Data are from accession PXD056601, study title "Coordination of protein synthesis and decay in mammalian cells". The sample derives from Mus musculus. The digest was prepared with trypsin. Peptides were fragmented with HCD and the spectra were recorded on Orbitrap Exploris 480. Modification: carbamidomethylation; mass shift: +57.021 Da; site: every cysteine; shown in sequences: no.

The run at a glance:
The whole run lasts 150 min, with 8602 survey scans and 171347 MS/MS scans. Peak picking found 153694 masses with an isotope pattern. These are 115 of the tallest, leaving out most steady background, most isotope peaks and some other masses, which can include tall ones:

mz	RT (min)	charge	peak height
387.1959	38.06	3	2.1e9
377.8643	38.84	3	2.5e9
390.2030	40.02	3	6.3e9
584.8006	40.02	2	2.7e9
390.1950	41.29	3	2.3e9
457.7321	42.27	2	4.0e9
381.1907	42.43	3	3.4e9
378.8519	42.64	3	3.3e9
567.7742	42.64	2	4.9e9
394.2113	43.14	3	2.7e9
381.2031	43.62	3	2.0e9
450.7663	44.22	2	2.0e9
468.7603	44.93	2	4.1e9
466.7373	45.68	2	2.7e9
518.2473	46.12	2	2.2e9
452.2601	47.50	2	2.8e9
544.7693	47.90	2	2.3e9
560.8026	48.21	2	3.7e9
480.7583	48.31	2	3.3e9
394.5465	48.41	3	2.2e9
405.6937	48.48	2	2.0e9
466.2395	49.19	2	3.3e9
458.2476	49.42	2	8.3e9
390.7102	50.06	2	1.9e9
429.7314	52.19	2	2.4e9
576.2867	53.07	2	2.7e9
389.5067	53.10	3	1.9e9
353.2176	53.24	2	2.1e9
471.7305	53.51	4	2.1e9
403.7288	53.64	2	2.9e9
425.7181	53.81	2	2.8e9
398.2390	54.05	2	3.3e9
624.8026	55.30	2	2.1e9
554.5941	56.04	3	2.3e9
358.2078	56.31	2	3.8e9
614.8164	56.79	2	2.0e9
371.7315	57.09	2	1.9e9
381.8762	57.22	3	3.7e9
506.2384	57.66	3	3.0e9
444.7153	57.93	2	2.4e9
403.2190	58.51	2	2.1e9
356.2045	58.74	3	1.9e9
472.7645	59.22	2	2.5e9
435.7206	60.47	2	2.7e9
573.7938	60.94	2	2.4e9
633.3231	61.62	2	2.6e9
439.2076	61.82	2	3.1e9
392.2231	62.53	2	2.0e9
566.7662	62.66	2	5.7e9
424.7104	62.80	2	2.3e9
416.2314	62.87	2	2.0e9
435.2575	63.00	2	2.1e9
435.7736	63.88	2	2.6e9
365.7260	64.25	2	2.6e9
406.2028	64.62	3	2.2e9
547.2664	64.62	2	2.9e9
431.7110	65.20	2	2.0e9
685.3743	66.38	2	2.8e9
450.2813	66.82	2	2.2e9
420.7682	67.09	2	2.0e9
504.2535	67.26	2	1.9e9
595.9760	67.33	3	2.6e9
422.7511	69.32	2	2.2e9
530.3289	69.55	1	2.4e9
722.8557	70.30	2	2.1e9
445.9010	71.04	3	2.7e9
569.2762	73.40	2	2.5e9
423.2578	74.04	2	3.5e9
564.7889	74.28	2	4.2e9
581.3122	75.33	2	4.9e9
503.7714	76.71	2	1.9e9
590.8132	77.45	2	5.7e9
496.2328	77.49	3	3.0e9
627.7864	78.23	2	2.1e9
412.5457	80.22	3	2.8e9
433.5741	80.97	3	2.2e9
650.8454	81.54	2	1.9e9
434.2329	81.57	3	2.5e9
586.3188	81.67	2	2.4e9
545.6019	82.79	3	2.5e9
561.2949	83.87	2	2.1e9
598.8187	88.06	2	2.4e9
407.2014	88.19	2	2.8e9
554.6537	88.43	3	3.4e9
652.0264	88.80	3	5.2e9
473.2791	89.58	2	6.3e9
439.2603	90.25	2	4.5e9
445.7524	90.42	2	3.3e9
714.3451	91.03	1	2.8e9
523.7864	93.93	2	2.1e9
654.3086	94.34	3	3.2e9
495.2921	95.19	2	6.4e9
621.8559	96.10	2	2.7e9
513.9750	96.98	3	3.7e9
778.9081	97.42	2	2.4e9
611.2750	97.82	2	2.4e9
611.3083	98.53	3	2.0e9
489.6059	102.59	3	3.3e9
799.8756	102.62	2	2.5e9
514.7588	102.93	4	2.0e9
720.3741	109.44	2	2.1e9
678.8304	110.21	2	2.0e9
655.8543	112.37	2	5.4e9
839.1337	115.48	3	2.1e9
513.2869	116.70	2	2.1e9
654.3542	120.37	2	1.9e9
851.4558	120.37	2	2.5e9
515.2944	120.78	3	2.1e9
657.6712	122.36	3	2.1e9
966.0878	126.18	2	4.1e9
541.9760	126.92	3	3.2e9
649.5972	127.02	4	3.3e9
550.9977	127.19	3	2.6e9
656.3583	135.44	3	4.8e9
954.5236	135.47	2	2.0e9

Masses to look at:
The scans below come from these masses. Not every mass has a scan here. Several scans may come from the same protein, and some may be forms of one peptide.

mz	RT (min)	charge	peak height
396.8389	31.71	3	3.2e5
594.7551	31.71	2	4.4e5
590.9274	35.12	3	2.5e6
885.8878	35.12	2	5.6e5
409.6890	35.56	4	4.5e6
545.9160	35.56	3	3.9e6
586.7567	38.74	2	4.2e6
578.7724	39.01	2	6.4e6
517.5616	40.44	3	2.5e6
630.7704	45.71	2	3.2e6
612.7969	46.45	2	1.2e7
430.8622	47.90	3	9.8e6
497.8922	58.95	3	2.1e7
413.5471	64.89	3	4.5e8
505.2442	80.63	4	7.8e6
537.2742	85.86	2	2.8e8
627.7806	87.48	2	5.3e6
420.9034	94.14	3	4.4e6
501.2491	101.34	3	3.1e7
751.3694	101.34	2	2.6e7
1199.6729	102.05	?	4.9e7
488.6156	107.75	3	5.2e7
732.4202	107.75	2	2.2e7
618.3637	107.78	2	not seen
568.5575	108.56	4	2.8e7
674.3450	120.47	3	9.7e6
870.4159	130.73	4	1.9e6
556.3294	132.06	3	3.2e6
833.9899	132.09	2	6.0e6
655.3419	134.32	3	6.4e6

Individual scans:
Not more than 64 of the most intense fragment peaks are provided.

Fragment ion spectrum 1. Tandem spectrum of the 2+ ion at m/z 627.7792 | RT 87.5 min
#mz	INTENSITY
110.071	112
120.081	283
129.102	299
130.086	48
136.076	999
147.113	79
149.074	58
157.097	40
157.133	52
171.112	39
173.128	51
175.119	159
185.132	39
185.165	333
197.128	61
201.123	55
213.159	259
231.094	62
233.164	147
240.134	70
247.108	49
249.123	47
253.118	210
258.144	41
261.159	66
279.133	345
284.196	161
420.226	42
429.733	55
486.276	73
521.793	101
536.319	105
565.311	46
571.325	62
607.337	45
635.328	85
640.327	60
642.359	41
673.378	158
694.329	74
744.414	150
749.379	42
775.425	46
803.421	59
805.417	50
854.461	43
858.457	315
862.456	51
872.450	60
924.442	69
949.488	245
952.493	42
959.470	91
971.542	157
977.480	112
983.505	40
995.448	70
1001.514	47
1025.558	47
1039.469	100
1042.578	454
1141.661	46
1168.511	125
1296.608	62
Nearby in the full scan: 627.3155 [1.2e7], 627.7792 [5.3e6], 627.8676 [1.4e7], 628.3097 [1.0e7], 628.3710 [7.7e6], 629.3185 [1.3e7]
Possible sequences: {"MQDMSLESWK": 0.90}
Protein: Junctional cadherin 5-associated protein (Jcad, Q5DTX6)
Fragment ions:
- y1, 147.11
- y3, 420.23
- y6, 749.38
- y8, 995.45
- y1-H2O, 129.10
- y1-NH3, 130.09
Apparently also in the isolation window: IVALNAHTFLR [z=2] - y1 175.12, b2 213.16, b3 284.20, y4 536.32, y5 673.38, y6 744.41, y7 858.46, y8 971.54, y9 1042.58

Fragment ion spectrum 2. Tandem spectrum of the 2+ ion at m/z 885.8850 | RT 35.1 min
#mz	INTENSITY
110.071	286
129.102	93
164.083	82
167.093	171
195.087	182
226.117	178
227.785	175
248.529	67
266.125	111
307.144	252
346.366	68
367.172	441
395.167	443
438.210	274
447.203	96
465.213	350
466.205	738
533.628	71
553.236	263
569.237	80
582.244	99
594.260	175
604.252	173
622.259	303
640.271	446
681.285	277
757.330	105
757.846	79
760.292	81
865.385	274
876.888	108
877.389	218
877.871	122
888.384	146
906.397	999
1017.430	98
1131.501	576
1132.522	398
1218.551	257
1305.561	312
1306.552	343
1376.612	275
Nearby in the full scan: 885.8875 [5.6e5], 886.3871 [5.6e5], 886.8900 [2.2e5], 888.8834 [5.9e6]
Possible sequences: {"AEGHASSPQPQSEGTCK": 0.99}
Protein: Junctional cadherin 5-associated protein (Jcad, Q5DTX6)
Fragment ions:
- y2, 307.14
- y4, 465.21
- y5, 594.26
- y6, 681.29
- y8, 906.40
- y10, 1131.50
- y11, 1218.55
- y12, 1305.56
- y13, 1376.61
- y14++, 757.33
- b4, 395.17
- b5, 466.21
- b6, 553.24
- b7, 640.27
- b9, 865.39
- b13, 1306.55
- y1-H2O, 129.10
- y4-H2O, 447.20
- y8-H2O, 888.38
- y9-NH3, 1017.43
- b7-H2O, 622.26
- a4, 367.17
- a5, 438.21
- parent-H2O++, 876.89
- parent-NH3++, 877.39
- int(GH-CO), 167.09
- int(GH), 195.09
- int(PQ), 226.12
- int(GHA), 266.13
- imm(H), 110.07

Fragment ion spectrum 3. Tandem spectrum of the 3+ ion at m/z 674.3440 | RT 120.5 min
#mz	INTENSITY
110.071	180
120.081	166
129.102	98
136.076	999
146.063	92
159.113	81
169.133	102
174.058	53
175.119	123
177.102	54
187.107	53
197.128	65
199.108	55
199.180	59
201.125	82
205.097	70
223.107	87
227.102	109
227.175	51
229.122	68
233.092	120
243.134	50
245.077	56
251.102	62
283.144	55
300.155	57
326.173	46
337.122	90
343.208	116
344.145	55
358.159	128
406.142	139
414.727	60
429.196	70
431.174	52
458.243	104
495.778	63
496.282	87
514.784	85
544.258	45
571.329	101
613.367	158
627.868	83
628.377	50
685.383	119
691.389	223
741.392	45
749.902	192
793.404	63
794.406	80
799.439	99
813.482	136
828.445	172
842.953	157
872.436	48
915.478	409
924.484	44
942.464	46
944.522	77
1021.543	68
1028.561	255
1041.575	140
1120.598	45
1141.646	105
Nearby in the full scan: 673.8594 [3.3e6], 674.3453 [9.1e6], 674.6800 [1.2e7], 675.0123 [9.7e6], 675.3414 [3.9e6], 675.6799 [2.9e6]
Possible sequences: {"(+42.01)-MYSVEDLLISHGYKPAR": 0.99}
Protein: Junctional cadherin 5-associated protein (Jcad, Q5DTX6)
Fragment ions:
- y1, 175.12
- y3, 343.21
- y6, 691.39
- y7, 828.45
- y7++, 414.73
- y8, 915.48
- y8++, 458.24
- y9, 1028.56
- y9++, 514.78
- y10, 1141.65
- y10++, 571.33
- y11++, 627.87
- y12++, 685.38
- y13++, 749.90
- y14++, 799.44
- y15++, 842.95
- y16++, 924.48
- b1, 174.06
- b2, 337.12
- y13-NH3++, 741.39
- b3-H2O, 406.14
- a1, 146.06
- int(SV-CO), 159.11
- int(SV), 187.11
- int(LL-CO), 199.18
- int(IS), 201.13
- int(YS-CO), 223.11
- int(LL), 227.18
- int(YS-H2O), 233.09
- int(ED), 245.08
- int(YS), 251.10
- int(VED), 344.15
- int(EDL), 358.16
- int(SVED), 431.17
- imm(H), 110.07
- imm(Y), 136.08

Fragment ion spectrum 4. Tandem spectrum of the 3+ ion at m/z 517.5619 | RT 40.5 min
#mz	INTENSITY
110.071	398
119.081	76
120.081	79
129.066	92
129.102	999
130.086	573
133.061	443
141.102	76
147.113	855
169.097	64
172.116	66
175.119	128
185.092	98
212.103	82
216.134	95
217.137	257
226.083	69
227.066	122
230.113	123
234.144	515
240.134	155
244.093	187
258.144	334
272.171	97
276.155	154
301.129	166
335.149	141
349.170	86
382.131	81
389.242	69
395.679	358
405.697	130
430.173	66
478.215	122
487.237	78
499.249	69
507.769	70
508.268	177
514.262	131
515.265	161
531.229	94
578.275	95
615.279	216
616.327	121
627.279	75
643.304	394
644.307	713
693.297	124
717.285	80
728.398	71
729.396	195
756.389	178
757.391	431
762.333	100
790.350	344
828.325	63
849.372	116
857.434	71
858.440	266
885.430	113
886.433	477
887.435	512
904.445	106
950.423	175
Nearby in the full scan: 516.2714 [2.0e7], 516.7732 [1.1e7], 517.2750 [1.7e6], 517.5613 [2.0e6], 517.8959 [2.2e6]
Possible sequences: {"DQQTQTSFHEDSK": 0.99}
Protein: Junctional cadherin 5-associated protein (Jcad, Q5DTX6)
Fragment ions:
- y1, 147.11
- y2, 234.14
- y3, 349.17
- y4, 478.22
- y5, 615.28
- y6, 762.33
- y7, 849.37
- y8, 950.42
- b2, 244.09
- y1-H2O, 129.10
- y1-NH3, 130.09
- y2-H2O, 216.13
- y9-NH3++, 531.23
- b2-H2O, 226.08
- b2-NH3, 227.07
- imm(H), 110.07
- imm(F), 120.08
Apparently also in the isolation window: RVEEELEK [z=2] - y2 276.16, y3 389.24, b4 514.26, b5 643.30, b6 756.39, b7 885.43

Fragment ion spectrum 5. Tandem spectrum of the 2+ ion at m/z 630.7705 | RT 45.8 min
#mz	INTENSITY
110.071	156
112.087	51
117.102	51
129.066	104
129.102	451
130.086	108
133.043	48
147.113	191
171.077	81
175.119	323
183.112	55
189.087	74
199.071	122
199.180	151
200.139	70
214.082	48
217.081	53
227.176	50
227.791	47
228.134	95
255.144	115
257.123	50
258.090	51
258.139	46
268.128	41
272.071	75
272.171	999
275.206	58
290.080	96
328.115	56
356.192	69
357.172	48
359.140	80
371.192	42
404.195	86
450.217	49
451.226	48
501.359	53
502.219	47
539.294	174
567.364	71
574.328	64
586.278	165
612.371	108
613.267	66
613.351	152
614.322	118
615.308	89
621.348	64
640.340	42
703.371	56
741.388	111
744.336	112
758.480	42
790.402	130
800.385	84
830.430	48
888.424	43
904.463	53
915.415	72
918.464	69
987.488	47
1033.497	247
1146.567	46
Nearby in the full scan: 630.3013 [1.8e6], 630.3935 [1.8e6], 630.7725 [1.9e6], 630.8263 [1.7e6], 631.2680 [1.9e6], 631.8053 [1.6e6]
Possible sequences: {"ESEDGQIDDPR": 0.99}
Protein: Junctional cadherin 5-associated protein (Jcad, Q5DTX6)
Fragment ions:
- y1, 175.12
- y2, 272.17
- y4, 502.22
- y5, 615.31
- y7, 800.39
- y8, 915.42
- b2, 217.08
- y2-NH3, 255.14
- b2-H2O, 199.07
- b3-H2O, 328.12
- a2, 189.09
- imm(R-NH3), 112.09

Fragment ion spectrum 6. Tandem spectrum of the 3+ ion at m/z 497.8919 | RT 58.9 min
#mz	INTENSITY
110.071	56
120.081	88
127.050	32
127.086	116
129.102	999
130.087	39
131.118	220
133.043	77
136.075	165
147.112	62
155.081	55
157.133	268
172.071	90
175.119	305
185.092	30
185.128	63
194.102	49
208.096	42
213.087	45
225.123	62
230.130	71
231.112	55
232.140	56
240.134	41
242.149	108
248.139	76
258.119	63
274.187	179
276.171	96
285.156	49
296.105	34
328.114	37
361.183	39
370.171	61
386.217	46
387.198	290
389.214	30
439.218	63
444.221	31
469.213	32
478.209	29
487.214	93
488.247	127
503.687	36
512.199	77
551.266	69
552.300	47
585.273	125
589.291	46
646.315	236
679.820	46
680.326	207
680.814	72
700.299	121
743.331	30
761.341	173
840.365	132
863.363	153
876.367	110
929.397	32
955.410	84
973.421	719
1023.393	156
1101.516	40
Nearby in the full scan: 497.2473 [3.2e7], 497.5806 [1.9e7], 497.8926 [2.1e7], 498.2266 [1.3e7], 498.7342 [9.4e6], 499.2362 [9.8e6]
Possible sequences: {"ALGNICYDSHEGR": 0.99}
Protein: Rap1 GTPase-GDP dissociation stimulator 1 (Rap1gds1, E9Q912)
Fragment ions:
- y1, 175.12
- y2, 232.14
- y3, 361.18
- y5, 585.27
- y6, 700.30
- y7, 863.36
- y8, 1023.39
- y8++, 512.20
- b2, 185.13
- b3, 242.15
- y8-NH3++, 503.69
- a2, 157.13
- int(LGN), 285.16
- imm(H), 110.07
- imm(C(cam)), 133.04
- imm(Y), 136.08
Apparently also in the isolation window: IQFKPDDGTTPDR [z=3] - y3 387.20, y4 488.25, y5 589.29, y6 646.32, y7 761.34, y8 876.37, y9 973.42, y10 1101.52

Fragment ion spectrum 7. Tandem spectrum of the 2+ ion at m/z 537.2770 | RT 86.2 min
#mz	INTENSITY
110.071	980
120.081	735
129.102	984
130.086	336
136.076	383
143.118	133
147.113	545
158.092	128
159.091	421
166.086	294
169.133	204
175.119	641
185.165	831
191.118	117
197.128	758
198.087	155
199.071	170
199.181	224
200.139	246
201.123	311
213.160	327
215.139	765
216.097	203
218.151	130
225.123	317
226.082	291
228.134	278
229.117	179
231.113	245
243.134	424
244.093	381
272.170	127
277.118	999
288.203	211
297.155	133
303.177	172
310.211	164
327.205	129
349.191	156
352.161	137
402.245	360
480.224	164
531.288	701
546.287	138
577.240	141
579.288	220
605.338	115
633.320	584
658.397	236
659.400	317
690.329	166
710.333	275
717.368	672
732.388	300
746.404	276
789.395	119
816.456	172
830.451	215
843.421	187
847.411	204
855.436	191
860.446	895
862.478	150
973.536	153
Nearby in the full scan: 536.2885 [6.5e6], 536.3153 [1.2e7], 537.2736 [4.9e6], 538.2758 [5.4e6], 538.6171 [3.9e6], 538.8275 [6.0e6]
Possible sequences: {"ENLWEVAGR": 0.90}
Protein: Junctional cadherin 5-associated protein (Jcad, Q5DTX6)
Fragment ions:
- y1, 175.12
- y3, 303.18
- y4, 402.25
- y5, 531.29
- y6, 717.37
- y7, 830.45
- b2, 244.09
- y1-NH3, 158.09
- b2-H2O, 226.08
- a2, 216.10
- imm(W), 159.09

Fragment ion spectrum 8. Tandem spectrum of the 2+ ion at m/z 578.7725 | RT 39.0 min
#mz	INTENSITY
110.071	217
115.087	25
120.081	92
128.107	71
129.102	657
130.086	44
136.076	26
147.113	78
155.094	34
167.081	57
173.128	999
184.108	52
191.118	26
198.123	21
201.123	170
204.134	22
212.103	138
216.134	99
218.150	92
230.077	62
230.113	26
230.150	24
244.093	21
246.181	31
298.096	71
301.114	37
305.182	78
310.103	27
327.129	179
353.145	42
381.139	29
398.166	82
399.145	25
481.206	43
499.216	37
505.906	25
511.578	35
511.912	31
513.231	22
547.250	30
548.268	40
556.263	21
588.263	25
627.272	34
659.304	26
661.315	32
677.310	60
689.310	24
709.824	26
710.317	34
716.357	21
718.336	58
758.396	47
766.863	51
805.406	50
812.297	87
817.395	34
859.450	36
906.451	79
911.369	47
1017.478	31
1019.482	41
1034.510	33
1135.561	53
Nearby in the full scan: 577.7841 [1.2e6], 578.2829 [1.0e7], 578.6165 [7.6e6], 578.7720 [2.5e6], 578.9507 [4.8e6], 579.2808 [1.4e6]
Possible sequences: {"HCTPDSNVVK": 0.99}
Protein: E3 ubiquitin-protein ligase SMURF2 (Smurf2, A2A5Z6)
Fragment ions:
- y1, 147.11
- y2, 246.18
- y7, 758.40
- y8, 859.45
- y9, 1019.48
- b2, 298.10
- b3, 399.15
- b7, 812.30
- b8, 911.37
- y1-H2O, 129.10
- y1-NH3, 130.09
- b3-H2O, 381.14
- imm(H), 110.07

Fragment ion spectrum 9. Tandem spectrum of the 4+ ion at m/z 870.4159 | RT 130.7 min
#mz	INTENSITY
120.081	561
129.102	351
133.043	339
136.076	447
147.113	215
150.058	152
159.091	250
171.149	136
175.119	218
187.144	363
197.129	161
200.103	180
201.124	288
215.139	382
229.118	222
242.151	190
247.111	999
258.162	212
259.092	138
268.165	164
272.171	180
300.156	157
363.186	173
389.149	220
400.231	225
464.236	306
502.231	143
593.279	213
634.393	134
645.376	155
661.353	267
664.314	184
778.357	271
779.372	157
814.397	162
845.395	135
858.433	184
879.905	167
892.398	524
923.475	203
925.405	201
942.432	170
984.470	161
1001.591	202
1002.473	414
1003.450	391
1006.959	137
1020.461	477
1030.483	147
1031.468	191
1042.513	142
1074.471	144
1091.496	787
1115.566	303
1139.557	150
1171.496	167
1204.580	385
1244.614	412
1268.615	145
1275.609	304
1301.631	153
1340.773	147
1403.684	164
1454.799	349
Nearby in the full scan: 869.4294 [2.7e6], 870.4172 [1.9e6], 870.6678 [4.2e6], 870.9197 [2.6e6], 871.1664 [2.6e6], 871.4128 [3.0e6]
Possible sequences: {"ITAADRTEGSLEGCLDCLLQALAQNNAETSEK": 0.99}
Protein: Rap1 GTPase-GDP dissociation stimulator 1 (Rap1gds1, E9Q912)
Fragment ions:
- y1, 147.11
- y3, 363.19
- y4, 464.24
- y5, 593.28
- y6, 664.31
- y7, 778.36
- y8, 892.40
- y9, 1020.46
- y10, 1091.50
- y11, 1204.58
- y12, 1275.61
- y13, 1403.68
- b2, 215.14
- b8, 858.43
- b10, 1002.47
- b11, 1115.57
- b12, 1244.61
- b13, 1301.63
- b16++, 845.40
- b17++, 925.41
- y1-H2O, 129.10
- y10-NH3, 1074.47
- b2-H2O, 197.13
- b3-H2O, 268.17
- b10-H2O, 984.47
- b15-NH3++, 779.37
- a2, 187.14
- int(QA), 200.10
- int(SL), 201.12
- int(LD), 229.12
- int(LQ), 242.15
- int(LEG), 300.16
- int(CLD), 389.15
- int(LDCL), 502.23
- imm(C(cam)), 133.04

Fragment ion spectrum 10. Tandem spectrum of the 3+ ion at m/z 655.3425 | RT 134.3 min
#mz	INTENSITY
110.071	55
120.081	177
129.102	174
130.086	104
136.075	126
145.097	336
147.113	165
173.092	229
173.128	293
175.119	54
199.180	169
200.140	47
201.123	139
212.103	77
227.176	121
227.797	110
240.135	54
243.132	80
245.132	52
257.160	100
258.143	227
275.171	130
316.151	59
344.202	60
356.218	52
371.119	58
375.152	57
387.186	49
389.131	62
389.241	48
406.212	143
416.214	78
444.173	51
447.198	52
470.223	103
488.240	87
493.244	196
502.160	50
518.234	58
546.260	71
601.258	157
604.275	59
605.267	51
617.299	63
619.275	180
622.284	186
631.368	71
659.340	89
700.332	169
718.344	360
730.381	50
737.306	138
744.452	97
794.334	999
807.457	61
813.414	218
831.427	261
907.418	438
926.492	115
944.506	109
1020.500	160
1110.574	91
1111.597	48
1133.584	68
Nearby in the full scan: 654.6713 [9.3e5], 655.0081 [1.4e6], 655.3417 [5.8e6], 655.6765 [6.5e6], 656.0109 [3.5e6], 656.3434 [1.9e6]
Possible sequences: {"TASDLMVLLLLGDESMQK": 0.99}
Protein: Rap1 GTPase-GDP dissociation stimulator 1 (Rap1gds1, E9Q912)
Fragment ions:
- y1, 147.11
- y2, 275.17
- y3, 406.21
- y4, 493.24
- y5, 622.28
- y6, 737.31
- y7, 794.33
- y8, 907.42
- y9, 1020.50
- y10, 1133.58
- b2, 173.09
- b4, 375.15
- b5, 488.24
- b6, 619.28
- b7, 718.34
- b8, 831.43
- b9, 944.51
- y1-H2O, 129.10
- y1-NH3, 130.09
- y2-H2O, 257.16
- y2-NH3, 258.14
- y5-H2O, 604.28
- y13-NH3++, 730.38
- b5-H2O, 470.22
- b7-H2O, 700.33
- b8-H2O, 813.41
- a2, 145.10
- int(LL-CO), 199.18
- int(LL), 227.18
- int(LM), 245.13
- int(SDL), 316.15
- int(LMV), 344.20
- int(ASDL), 387.19
- int(GDES), 389.13

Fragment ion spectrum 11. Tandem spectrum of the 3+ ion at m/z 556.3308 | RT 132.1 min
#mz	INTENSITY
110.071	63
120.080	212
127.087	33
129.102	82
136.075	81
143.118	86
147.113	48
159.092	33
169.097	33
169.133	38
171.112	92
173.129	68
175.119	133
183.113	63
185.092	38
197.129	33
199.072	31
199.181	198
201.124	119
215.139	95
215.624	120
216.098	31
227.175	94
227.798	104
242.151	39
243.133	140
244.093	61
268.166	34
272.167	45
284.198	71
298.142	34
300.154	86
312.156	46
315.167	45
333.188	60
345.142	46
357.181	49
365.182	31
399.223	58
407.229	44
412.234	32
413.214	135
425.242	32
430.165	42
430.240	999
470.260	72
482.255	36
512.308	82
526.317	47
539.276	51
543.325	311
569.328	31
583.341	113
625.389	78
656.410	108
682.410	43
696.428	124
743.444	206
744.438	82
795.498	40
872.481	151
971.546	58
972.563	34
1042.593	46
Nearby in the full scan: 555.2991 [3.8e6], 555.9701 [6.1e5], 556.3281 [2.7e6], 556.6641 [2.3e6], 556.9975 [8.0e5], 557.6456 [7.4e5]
Possible sequences: {"ILGIEVAVESLLPSAR": 0.99}
Protein: Junctional cadherin 5-associated protein (Jcad, Q5DTX6)
Fragment ions:
- y1, 175.12
- y3, 333.19
- y4, 430.24
- y4++, 215.62
- y5, 543.33
- y5++, 272.17
- y6, 656.41
- y7, 743.44
- y8, 872.48
- y9, 971.55
- y10, 1042.59
- b2, 227.18
- b3, 284.20
- b5, 526.32
- b6, 625.39
- b7, 696.43
- b8, 795.50
- y4-H2O, 412.23
- y4-NH3, 413.21
- a2, 199.18
- int(LG-CO), 143.12
- int(LG), 171.11
- int(SL-CO), 173.13
- int(SL-H2O), 183.11
- int(PS), 185.09
- int(SL), 201.12
- int(IE-CO), 215.14
- int(IE), 243.13
- int(GIE), 300.15
- int(GIEV), 399.22

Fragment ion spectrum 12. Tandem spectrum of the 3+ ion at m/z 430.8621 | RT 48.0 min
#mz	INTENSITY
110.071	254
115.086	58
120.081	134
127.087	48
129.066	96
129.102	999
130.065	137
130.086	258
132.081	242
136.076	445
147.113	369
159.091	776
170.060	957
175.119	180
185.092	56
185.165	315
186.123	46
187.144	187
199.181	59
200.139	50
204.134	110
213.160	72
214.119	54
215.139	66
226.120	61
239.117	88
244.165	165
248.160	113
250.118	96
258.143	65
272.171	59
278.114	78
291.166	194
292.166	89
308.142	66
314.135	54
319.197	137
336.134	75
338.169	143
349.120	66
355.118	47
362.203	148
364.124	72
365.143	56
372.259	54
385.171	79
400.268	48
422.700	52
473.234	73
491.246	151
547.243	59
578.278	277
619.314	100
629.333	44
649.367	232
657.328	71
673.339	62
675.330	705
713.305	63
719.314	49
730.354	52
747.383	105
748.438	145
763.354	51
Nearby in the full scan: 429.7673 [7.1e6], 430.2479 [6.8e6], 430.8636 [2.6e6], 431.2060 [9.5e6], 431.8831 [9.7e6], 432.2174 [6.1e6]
Possible sequences: none found

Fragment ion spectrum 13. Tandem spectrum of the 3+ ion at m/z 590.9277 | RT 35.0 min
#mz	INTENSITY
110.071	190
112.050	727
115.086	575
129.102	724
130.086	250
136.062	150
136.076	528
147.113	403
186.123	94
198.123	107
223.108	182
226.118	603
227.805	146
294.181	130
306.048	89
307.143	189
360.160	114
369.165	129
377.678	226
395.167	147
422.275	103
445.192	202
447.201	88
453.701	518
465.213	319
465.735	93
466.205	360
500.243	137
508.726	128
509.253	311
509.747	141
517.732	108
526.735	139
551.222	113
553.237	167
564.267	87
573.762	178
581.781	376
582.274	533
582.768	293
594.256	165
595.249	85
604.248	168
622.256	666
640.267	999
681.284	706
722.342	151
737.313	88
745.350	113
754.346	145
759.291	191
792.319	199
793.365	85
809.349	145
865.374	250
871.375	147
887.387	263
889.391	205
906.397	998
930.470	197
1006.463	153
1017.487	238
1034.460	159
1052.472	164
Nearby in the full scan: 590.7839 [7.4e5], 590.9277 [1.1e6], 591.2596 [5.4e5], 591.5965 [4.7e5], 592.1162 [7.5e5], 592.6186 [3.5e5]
The same neutral mass as scan 2, at another charge and at about the same time. Recurring here: that scan's b6, b7, b9, y2, y4, y5, y6 and y8.
Possible sequences: {"AEGHASSPQPQSEGTCK": 0.99}
Protein: Junctional cadherin 5-associated protein (Jcad, Q5DTX6)
Fragment ions:
- y1, 147.11
- y2, 307.14
- y4, 465.21
- y5, 594.26
- y6, 681.28
- y7, 809.35
- y8, 906.40
- y8++, 453.70
- y9, 1034.46
- y9++, 517.73
- b4, 395.17
- b5, 466.21
- b6, 553.24
- b7, 640.27
- b8, 737.31
- b8++, 369.17
- b9, 865.37
- y1-H2O, 129.10
- y1-NH3, 130.09
- y4-H2O, 447.20
- y7-NH3, 792.32
- y8-NH3++, 445.19
- y9-H2O++, 508.73
- b7-H2O, 622.26
- b8-H2O++, 360.16
- int(PQ-CO), 198.12
- int(PQ), 226.12
- imm(H), 110.07

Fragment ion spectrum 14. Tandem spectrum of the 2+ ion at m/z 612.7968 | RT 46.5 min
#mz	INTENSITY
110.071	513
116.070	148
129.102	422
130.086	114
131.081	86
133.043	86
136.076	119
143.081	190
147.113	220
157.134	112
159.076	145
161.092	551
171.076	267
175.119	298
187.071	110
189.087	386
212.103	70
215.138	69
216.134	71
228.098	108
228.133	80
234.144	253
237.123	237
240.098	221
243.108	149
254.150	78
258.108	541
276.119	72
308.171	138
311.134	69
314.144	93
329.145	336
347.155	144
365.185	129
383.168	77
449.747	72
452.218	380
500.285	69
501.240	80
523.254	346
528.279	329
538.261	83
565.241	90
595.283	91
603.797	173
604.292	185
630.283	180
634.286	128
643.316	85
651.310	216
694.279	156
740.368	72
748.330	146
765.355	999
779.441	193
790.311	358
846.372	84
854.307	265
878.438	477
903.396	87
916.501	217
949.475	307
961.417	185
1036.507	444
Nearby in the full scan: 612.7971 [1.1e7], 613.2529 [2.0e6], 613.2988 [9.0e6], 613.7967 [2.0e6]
Possible sequences: {"TSSAINQASMSK": 0.99}
Protein: Junctional cadherin 5-associated protein (Jcad, Q5DTX6)
Fragment ions:
- y1, 147.11
- y2, 234.14
- y3, 365.19
- y4, 452.22
- y5, 523.25
- y6, 651.31
- y7, 765.36
- y8, 878.44
- y9, 949.48
- y10, 1036.51
- b2, 189.09
- b3, 276.12
- b4, 347.16
- y1-H2O, 129.10
- y1-NH3, 130.09
- y2-H2O, 216.13
- y6-NH3, 634.29
- y7-NH3, 748.33
- b2-H2O, 171.08
- b3-H2O, 258.11
- b4-H2O, 329.15
- a2, 161.09
- parent-H2O++, 603.80
- int(SA-CO), 131.08
- int(SA), 159.08
- int(IN), 228.13
- int(NQ), 243.11
- int(NQA), 314.14

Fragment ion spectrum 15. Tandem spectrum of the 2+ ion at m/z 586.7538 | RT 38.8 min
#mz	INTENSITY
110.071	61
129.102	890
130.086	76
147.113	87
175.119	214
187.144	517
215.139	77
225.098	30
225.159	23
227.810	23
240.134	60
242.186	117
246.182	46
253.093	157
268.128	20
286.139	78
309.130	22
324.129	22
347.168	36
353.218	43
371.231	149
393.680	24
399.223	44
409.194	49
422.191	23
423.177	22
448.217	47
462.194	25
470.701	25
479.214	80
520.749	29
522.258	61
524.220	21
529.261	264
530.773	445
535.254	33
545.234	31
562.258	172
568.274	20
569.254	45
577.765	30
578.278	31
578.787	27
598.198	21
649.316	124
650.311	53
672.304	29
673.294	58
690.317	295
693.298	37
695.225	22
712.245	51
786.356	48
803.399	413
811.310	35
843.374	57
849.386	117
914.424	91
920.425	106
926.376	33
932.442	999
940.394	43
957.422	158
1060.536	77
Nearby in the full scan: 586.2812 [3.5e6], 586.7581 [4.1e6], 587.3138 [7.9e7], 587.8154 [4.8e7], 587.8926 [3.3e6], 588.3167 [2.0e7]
Possible sequences: {"DHAGVMGESNR": 0.90}
Protein: Rap1 GTPase-GDP dissociation stimulator 1 (Rap1gds1, E9Q912)
Fragment ions:
- y1, 175.12
- y5, 562.26
- y6, 693.30
- y8, 849.39
- y9, 920.43
- b2, 253.09
- b3, 324.13
- y5-NH3, 545.23
- a2, 225.10
- imm(H), 110.07

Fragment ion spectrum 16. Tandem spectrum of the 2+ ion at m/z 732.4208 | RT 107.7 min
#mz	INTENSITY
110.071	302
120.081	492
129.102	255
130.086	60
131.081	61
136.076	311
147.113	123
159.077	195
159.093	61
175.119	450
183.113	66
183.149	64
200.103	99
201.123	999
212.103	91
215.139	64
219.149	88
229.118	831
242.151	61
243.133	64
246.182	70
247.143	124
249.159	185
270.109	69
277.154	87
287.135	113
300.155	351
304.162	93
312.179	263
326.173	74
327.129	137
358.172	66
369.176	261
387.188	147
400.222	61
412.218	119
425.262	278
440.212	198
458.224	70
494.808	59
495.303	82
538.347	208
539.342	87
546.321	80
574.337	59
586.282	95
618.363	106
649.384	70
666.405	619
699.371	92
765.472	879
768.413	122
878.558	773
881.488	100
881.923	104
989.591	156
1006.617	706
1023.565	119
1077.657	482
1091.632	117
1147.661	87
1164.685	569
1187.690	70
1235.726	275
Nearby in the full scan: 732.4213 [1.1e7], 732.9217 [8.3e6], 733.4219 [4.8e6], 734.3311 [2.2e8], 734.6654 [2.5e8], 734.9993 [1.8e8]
Possible sequences: {"DLASAQLVQILHR": 0.99}
Protein: Rap1 GTPase-GDP dissociation stimulator 1 (Rap1gds1, E9Q912)
Fragment ions:
- y1, 175.12
- y2, 312.18
- y3, 425.26
- y4, 538.35
- y5, 666.41
- y6, 765.47
- y7, 878.56
- y8, 1006.62
- y9, 1077.66
- y10, 1164.69
- y11, 1235.73
- y11++, 618.36
- b2, 229.12
- b3, 300.16
- b4, 387.19
- b5, 458.22
- b6, 586.28
- b7, 699.37
- y5-NH3, 649.38
- y8-NH3, 989.59
- y8-NH3++, 495.30
- y10-NH3, 1147.66
- y10-NH3++, 574.34
- b4-H2O, 369.18
- b5-H2O, 440.21
- a2, 201.12
- int(AS-CO), 131.08
- int(AS), 159.08
- int(AQ), 200.10
- int(QL), 242.15
- int(SAQ), 287.14
- int(ASAQ), 358.17
- int(SAQL), 400.22
- imm(H), 110.07

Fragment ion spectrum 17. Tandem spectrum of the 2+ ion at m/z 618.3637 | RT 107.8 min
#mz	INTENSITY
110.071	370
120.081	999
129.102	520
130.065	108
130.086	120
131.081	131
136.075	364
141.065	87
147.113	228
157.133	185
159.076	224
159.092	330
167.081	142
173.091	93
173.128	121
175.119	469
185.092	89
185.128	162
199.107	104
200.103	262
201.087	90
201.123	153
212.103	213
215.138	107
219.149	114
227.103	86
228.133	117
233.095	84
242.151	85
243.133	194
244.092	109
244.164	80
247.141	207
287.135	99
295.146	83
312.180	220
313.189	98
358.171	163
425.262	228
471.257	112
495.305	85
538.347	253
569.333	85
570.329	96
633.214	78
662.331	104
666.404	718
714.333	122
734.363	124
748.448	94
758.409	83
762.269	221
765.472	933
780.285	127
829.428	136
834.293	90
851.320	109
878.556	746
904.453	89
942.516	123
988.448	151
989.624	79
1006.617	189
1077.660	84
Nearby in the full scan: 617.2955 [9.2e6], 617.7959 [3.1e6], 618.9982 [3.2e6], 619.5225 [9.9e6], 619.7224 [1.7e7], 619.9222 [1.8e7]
Against scan 16, this peptide measures about 228.11 Da lighter. Recurring here: that scan's y2, y3, y4, y5, y6, y7, y8 and y9. Shifted by that mass: that scan's b4 to 159.08 (b2 here), b6 to 358.17 (b4 here), b7 to 471.26 (b5 here).
Possible sequences: {"ASAQLVQILHR": 0.99}
Protein: Rap1 GTPase-GDP dissociation stimulator 1 (Rap1gds1, E9Q912)
Fragment ions:
- y1, 175.12
- y2, 312.18
- y3, 425.26
- y4, 538.35
- y5, 666.40
- y6, 765.47
- y7, 878.56
- y8, 1006.62
- y9, 1077.66
- b2, 159.08
- b4, 358.17
- b5, 471.26
- b6, 570.33
- y6-NH3, 748.45
- b2-H2O, 141.07
- b3-H2O, 212.10
- a2, 131.08
- int(AQ), 200.10
- int(VQ), 228.13
- int(QL), 242.15
- int(SAQ), 287.14
- int(AQL), 313.19
- imm(H), 110.07

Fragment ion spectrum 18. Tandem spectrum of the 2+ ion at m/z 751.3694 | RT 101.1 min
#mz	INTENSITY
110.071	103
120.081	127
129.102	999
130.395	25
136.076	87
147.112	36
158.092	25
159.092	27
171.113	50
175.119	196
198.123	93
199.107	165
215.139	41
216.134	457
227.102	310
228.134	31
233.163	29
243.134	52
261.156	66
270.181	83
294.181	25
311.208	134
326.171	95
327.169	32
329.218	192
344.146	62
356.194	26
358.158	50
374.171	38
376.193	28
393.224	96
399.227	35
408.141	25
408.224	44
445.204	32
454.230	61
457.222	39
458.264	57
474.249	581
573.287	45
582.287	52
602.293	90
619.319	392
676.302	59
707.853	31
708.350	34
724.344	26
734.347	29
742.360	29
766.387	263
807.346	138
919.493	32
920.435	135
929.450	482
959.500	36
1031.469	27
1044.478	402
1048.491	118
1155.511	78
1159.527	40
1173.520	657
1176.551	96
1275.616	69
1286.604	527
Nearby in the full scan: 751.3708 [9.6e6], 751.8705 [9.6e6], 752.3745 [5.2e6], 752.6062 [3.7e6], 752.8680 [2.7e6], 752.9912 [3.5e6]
Possible sequences: {"SKIEDYFPEFAR": 0.99}
Protein: Guanine nucleotide-binding protein G(s) subunit alpha isoforms XLas (Gnas, Q6R0H7)
Fragment ions:
- y1, 175.12
- y3, 393.22
- y5, 619.32
- y6, 766.39
- y7, 929.45
- y8, 1044.48
- y9, 1173.52
- y10, 1286.60
- y11++, 707.85
- b2, 216.13
- b3, 329.22
- b4, 458.26
- b5, 573.29
- y1-NH3, 158.09
- y3-NH3, 376.19
- y5-NH3, 602.29
- y9-H2O, 1155.51
- b2-H2O, 198.12
- b2-NH3, 199.11
- b3-H2O, 311.21
- parent-H2O++, 742.36
- int(IE-CO), 215.14
- int(PE), 227.10
- int(IE), 243.13
- int(IED), 358.16
- int(FPE), 374.17
- int(EDY), 408.14
- int(PEFA), 445.20
- imm(F), 120.08
- imm(Y), 136.08
- y11++ isotope, 708.35

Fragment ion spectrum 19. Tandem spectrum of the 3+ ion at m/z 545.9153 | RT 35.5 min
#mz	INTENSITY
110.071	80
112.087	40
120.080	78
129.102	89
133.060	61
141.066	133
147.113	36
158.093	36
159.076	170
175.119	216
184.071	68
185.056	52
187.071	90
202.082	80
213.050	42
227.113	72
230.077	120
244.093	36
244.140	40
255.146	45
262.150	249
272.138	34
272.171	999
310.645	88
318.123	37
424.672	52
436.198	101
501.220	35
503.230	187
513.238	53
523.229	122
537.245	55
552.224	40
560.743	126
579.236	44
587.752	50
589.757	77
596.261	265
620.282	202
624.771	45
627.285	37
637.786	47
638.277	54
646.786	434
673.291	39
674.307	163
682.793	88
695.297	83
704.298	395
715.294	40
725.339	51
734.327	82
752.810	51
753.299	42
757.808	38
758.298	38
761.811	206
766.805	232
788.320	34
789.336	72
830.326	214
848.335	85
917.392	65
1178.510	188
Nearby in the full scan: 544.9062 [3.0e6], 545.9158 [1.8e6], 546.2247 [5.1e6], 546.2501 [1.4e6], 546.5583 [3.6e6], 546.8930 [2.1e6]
Possible sequences: {"GEGGFQDHQHRDPR": 0.90}
Protein: Junctional cadherin 5-associated protein (Jcad, Q5DTX6)
Fragment ions:
- y1, 175.12
- y2, 272.17
- y12++, 725.34
- b2, 187.07
- b3, 244.09
- b12++, 682.79
- y1-NH3, 158.09
- y2-NH3, 255.15
- a2, 159.08
- imm(H), 110.07
- imm(R-NH3), 112.09
- imm(F), 120.08
Apparently also in the isolation window: NDDTADRDNPSTCR [z=3] - b2 230.08, y3 436.20, y4 523.23, y5 620.28, y6 734.33, b7 788.32

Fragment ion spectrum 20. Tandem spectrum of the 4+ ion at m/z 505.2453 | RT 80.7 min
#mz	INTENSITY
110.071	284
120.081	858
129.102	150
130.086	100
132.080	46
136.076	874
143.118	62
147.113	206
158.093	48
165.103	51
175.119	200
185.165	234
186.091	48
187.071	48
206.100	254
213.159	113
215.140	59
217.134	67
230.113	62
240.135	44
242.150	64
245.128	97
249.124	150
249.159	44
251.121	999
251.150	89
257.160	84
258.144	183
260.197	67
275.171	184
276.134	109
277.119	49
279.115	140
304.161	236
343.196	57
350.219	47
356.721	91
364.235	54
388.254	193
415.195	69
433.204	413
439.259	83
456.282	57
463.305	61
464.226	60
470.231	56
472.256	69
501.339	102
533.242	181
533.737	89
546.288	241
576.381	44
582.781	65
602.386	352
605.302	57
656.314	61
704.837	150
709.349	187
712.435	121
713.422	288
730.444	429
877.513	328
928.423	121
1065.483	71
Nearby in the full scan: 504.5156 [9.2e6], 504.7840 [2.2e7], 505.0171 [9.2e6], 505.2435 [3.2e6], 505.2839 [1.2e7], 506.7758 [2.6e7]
Possible sequences: {"FEGLYPFVHGEHTSQNR": 0.99}
Protein: Junctional cadherin 5-associated protein (Jcad, Q5DTX6)
Fragment ions:
- y1, 175.12
- y5, 605.30
- y8, 928.42
- y9, 1065.48
- y9++, 533.24
- y10++, 582.78
- y11++, 656.31
- y12++, 704.84
- y12+++, 470.23
- b2, 277.12
- y1-NH3, 158.09
- a2, 249.12
- imm(H), 110.07
- imm(F), 120.08
- imm(Y), 136.08
Apparently also in the isolation window: MFQTLIQK [z=2] - y1 147.11, y2 275.17, b2 279.12, y3 388.25, y4 501.34, y5 602.39, y6 730.44, y7 877.51

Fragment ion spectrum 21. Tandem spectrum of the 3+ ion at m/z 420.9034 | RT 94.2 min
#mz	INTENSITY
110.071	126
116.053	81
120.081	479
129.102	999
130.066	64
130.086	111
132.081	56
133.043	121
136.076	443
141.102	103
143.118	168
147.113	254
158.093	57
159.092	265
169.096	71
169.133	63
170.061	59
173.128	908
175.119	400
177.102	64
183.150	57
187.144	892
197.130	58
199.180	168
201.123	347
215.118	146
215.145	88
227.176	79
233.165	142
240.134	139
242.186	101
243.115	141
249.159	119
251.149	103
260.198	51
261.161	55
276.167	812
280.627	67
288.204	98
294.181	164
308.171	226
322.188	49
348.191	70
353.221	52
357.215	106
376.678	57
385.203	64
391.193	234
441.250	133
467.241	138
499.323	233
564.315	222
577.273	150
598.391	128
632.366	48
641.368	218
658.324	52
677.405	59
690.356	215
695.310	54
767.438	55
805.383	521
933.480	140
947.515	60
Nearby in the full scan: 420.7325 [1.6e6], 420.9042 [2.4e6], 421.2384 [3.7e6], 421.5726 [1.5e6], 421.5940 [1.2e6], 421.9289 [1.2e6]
Possible sequences: {"TLIKDLWDTR": 0.99}
Protein: DNA replication complex GINS protein PSF2 (Gins2, Q9D600)
Fragment ions:
- y1, 175.12
- y2, 276.17
- y3, 391.19
- y4, 577.27
- y5, 690.36
- y6, 805.38
- y7, 933.48
- y7++, 467.24
- y1-NH3, 158.09
- y4-NH3++, 280.63
- b2-H2O, 197.13
- a2, 187.14
- int(IKD), 357.22
- imm(W), 159.09

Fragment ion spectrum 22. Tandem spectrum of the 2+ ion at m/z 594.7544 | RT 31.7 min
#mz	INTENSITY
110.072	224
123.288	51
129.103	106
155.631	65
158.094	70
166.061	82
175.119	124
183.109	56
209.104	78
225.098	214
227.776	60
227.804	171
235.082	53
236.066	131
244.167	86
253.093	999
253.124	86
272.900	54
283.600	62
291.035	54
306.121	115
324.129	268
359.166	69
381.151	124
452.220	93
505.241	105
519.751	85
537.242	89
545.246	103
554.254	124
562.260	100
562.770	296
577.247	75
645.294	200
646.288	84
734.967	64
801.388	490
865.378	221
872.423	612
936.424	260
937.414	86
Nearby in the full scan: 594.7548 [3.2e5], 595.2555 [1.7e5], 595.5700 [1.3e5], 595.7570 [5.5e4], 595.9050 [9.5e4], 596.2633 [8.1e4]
Relative to scan 15, the neutral mass is about 16.00 Da heavier. The peaks in common include scan 15's b2, b3, y1 and y5. Shifted by that mass: that scan's y8 to 865.38, y9 to 936.42.
Possible sequences: {"DHAGVM(+15.99)GESNR": 0.99}
Protein: Rap1 GTPase-GDP dissociation stimulator 1 (Rap1gds1, E9Q912)
Fragment ions:
- y1, 175.12
- y4, 505.24
- y5, 562.26
- y8, 865.38
- y9, 936.42
- y10++, 537.24
- b2, 253.09
- b3, 324.13
- b4, 381.15
- y1-NH3, 158.09
- y3-NH3, 359.17
- y6-CH4SO, 645.29
- y8-CH4SO, 801.39
- y9-CH4SO, 872.42
- b2-H2O, 235.08
- b3-H2O, 306.12
- a2, 225.10
- int(HA), 209.10
- imm(H), 110.07

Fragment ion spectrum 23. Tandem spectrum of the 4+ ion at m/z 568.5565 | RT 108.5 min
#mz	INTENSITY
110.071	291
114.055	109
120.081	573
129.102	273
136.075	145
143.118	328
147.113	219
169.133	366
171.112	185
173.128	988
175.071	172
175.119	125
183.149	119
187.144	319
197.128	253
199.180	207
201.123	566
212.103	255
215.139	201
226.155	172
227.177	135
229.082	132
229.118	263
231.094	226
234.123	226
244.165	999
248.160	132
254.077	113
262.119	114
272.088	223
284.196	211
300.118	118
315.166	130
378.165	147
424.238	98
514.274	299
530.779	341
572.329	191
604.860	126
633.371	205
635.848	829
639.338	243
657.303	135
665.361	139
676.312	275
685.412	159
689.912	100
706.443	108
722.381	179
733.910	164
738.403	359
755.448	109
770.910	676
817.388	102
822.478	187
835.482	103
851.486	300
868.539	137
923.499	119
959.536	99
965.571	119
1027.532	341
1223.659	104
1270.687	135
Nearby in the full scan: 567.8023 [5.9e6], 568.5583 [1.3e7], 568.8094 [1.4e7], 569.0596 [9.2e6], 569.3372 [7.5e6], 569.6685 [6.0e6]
Possible sequences: {"SLNFTEIPVPLHDGHITGVPK": 0.90}
Protein: Junctional cadherin 5-associated protein (Jcad, Q5DTX6)
Fragment ions:
- y1, 147.11
- y2, 244.17
- y9, 923.50
- y10++, 530.78
- y12, 1270.69
- y12++, 635.85
- y12+++, 424.24
- y14++, 733.91
- b2, 201.12
- b3, 315.17
- y1-H2O, 129.10
- y2-H2O, 226.16
- y19-NH3++, 1027.53
- a2, 173.13
- int(FTE), 378.17
- imm(H), 110.07
- imm(F), 120.08
Apparently also in the isolation window: GIILVYDITK [z=2] - b2 171.11, y2 248.16, b3 284.20, y5 639.34, y6 738.40, y7 851.49

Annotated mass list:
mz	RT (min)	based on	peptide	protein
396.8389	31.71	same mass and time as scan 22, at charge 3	DHAGVM(+15.99)GESNR	Rap1gds1
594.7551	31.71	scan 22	DHAGVM(+15.99)GESNR	Rap1gds1
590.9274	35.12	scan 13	AEGHASSPQPQSEGTCK	Jcad
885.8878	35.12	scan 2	AEGHASSPQPQSEGTCK	Jcad
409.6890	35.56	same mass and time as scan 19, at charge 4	GEGGFQDHQHRDPR	Jcad
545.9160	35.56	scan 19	GEGGFQDHQHRDPR	Jcad
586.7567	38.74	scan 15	DHAGVMGESNR	Rap1gds1
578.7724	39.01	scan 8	HCTPDSNVVK	Smurf2
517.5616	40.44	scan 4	DQQTQTSFHEDSK	Jcad
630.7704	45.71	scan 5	ESEDGQIDDPR	Jcad
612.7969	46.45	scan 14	TSSAINQASMSK	Jcad
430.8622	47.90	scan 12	unknown	-
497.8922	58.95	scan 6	ALGNICYDSHEGR	Rap1gds1
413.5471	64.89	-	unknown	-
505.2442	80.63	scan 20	FEGLYPFVHGEHTSQNR	Jcad
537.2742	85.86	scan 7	ENLWEVAGR	Jcad
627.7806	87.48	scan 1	MQDMSLESWK	Jcad
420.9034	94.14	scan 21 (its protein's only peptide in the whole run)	TLIKDLWDTR	Gins2 (rests on one peptide)
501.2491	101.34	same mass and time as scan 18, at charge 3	SKIEDYFPEFAR	Gnas
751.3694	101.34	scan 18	SKIEDYFPEFAR	Gnas
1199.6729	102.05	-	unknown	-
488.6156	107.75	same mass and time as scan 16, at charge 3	DLASAQLVQILHR	Rap1gds1
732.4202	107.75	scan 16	DLASAQLVQILHR	Rap1gds1
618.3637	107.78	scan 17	ASAQLVQILHR	Rap1gds1
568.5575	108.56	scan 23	SLNFTEIPVPLHDGHITGVPK	Jcad
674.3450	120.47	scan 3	(+42.01)-MYSVEDLLISHGYKPAR	Jcad
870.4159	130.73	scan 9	ITAADRTEGSLEGCLDCLLQALAQNNAETSEK	Rap1gds1
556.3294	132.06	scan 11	ILGIEVAVESLLPSAR	Jcad
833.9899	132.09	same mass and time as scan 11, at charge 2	ILGIEVAVESLLPSAR	Jcad
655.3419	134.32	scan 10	TASDLMVLLLLGDESMQK	Rap1gds1

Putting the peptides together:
- Scans 1, 2, 3, 4, 5, 7, 11, 13, 14, 19, 20 and 23: 11 peptides of Junctional cadherin 5-associated protein (Jcad, Q5DTX6). These scans cover residues 1-17, 150-158, 174-183, 205-221, 235-255, 304-317, 537-553, 654-664, 687-699, 766-777 and 1071-1086 of its 1320 residues.
- Scans 6, 9, 10, 15, 16, 17 and 22: 6 peptides of Rap1 GTPase-GDP dissociation stimulator 1 (Rap1gds1, E9Q912). These scans cover residues 13-44, 112-124, 291-308, 458-468 and 528-540 of its 607 residues.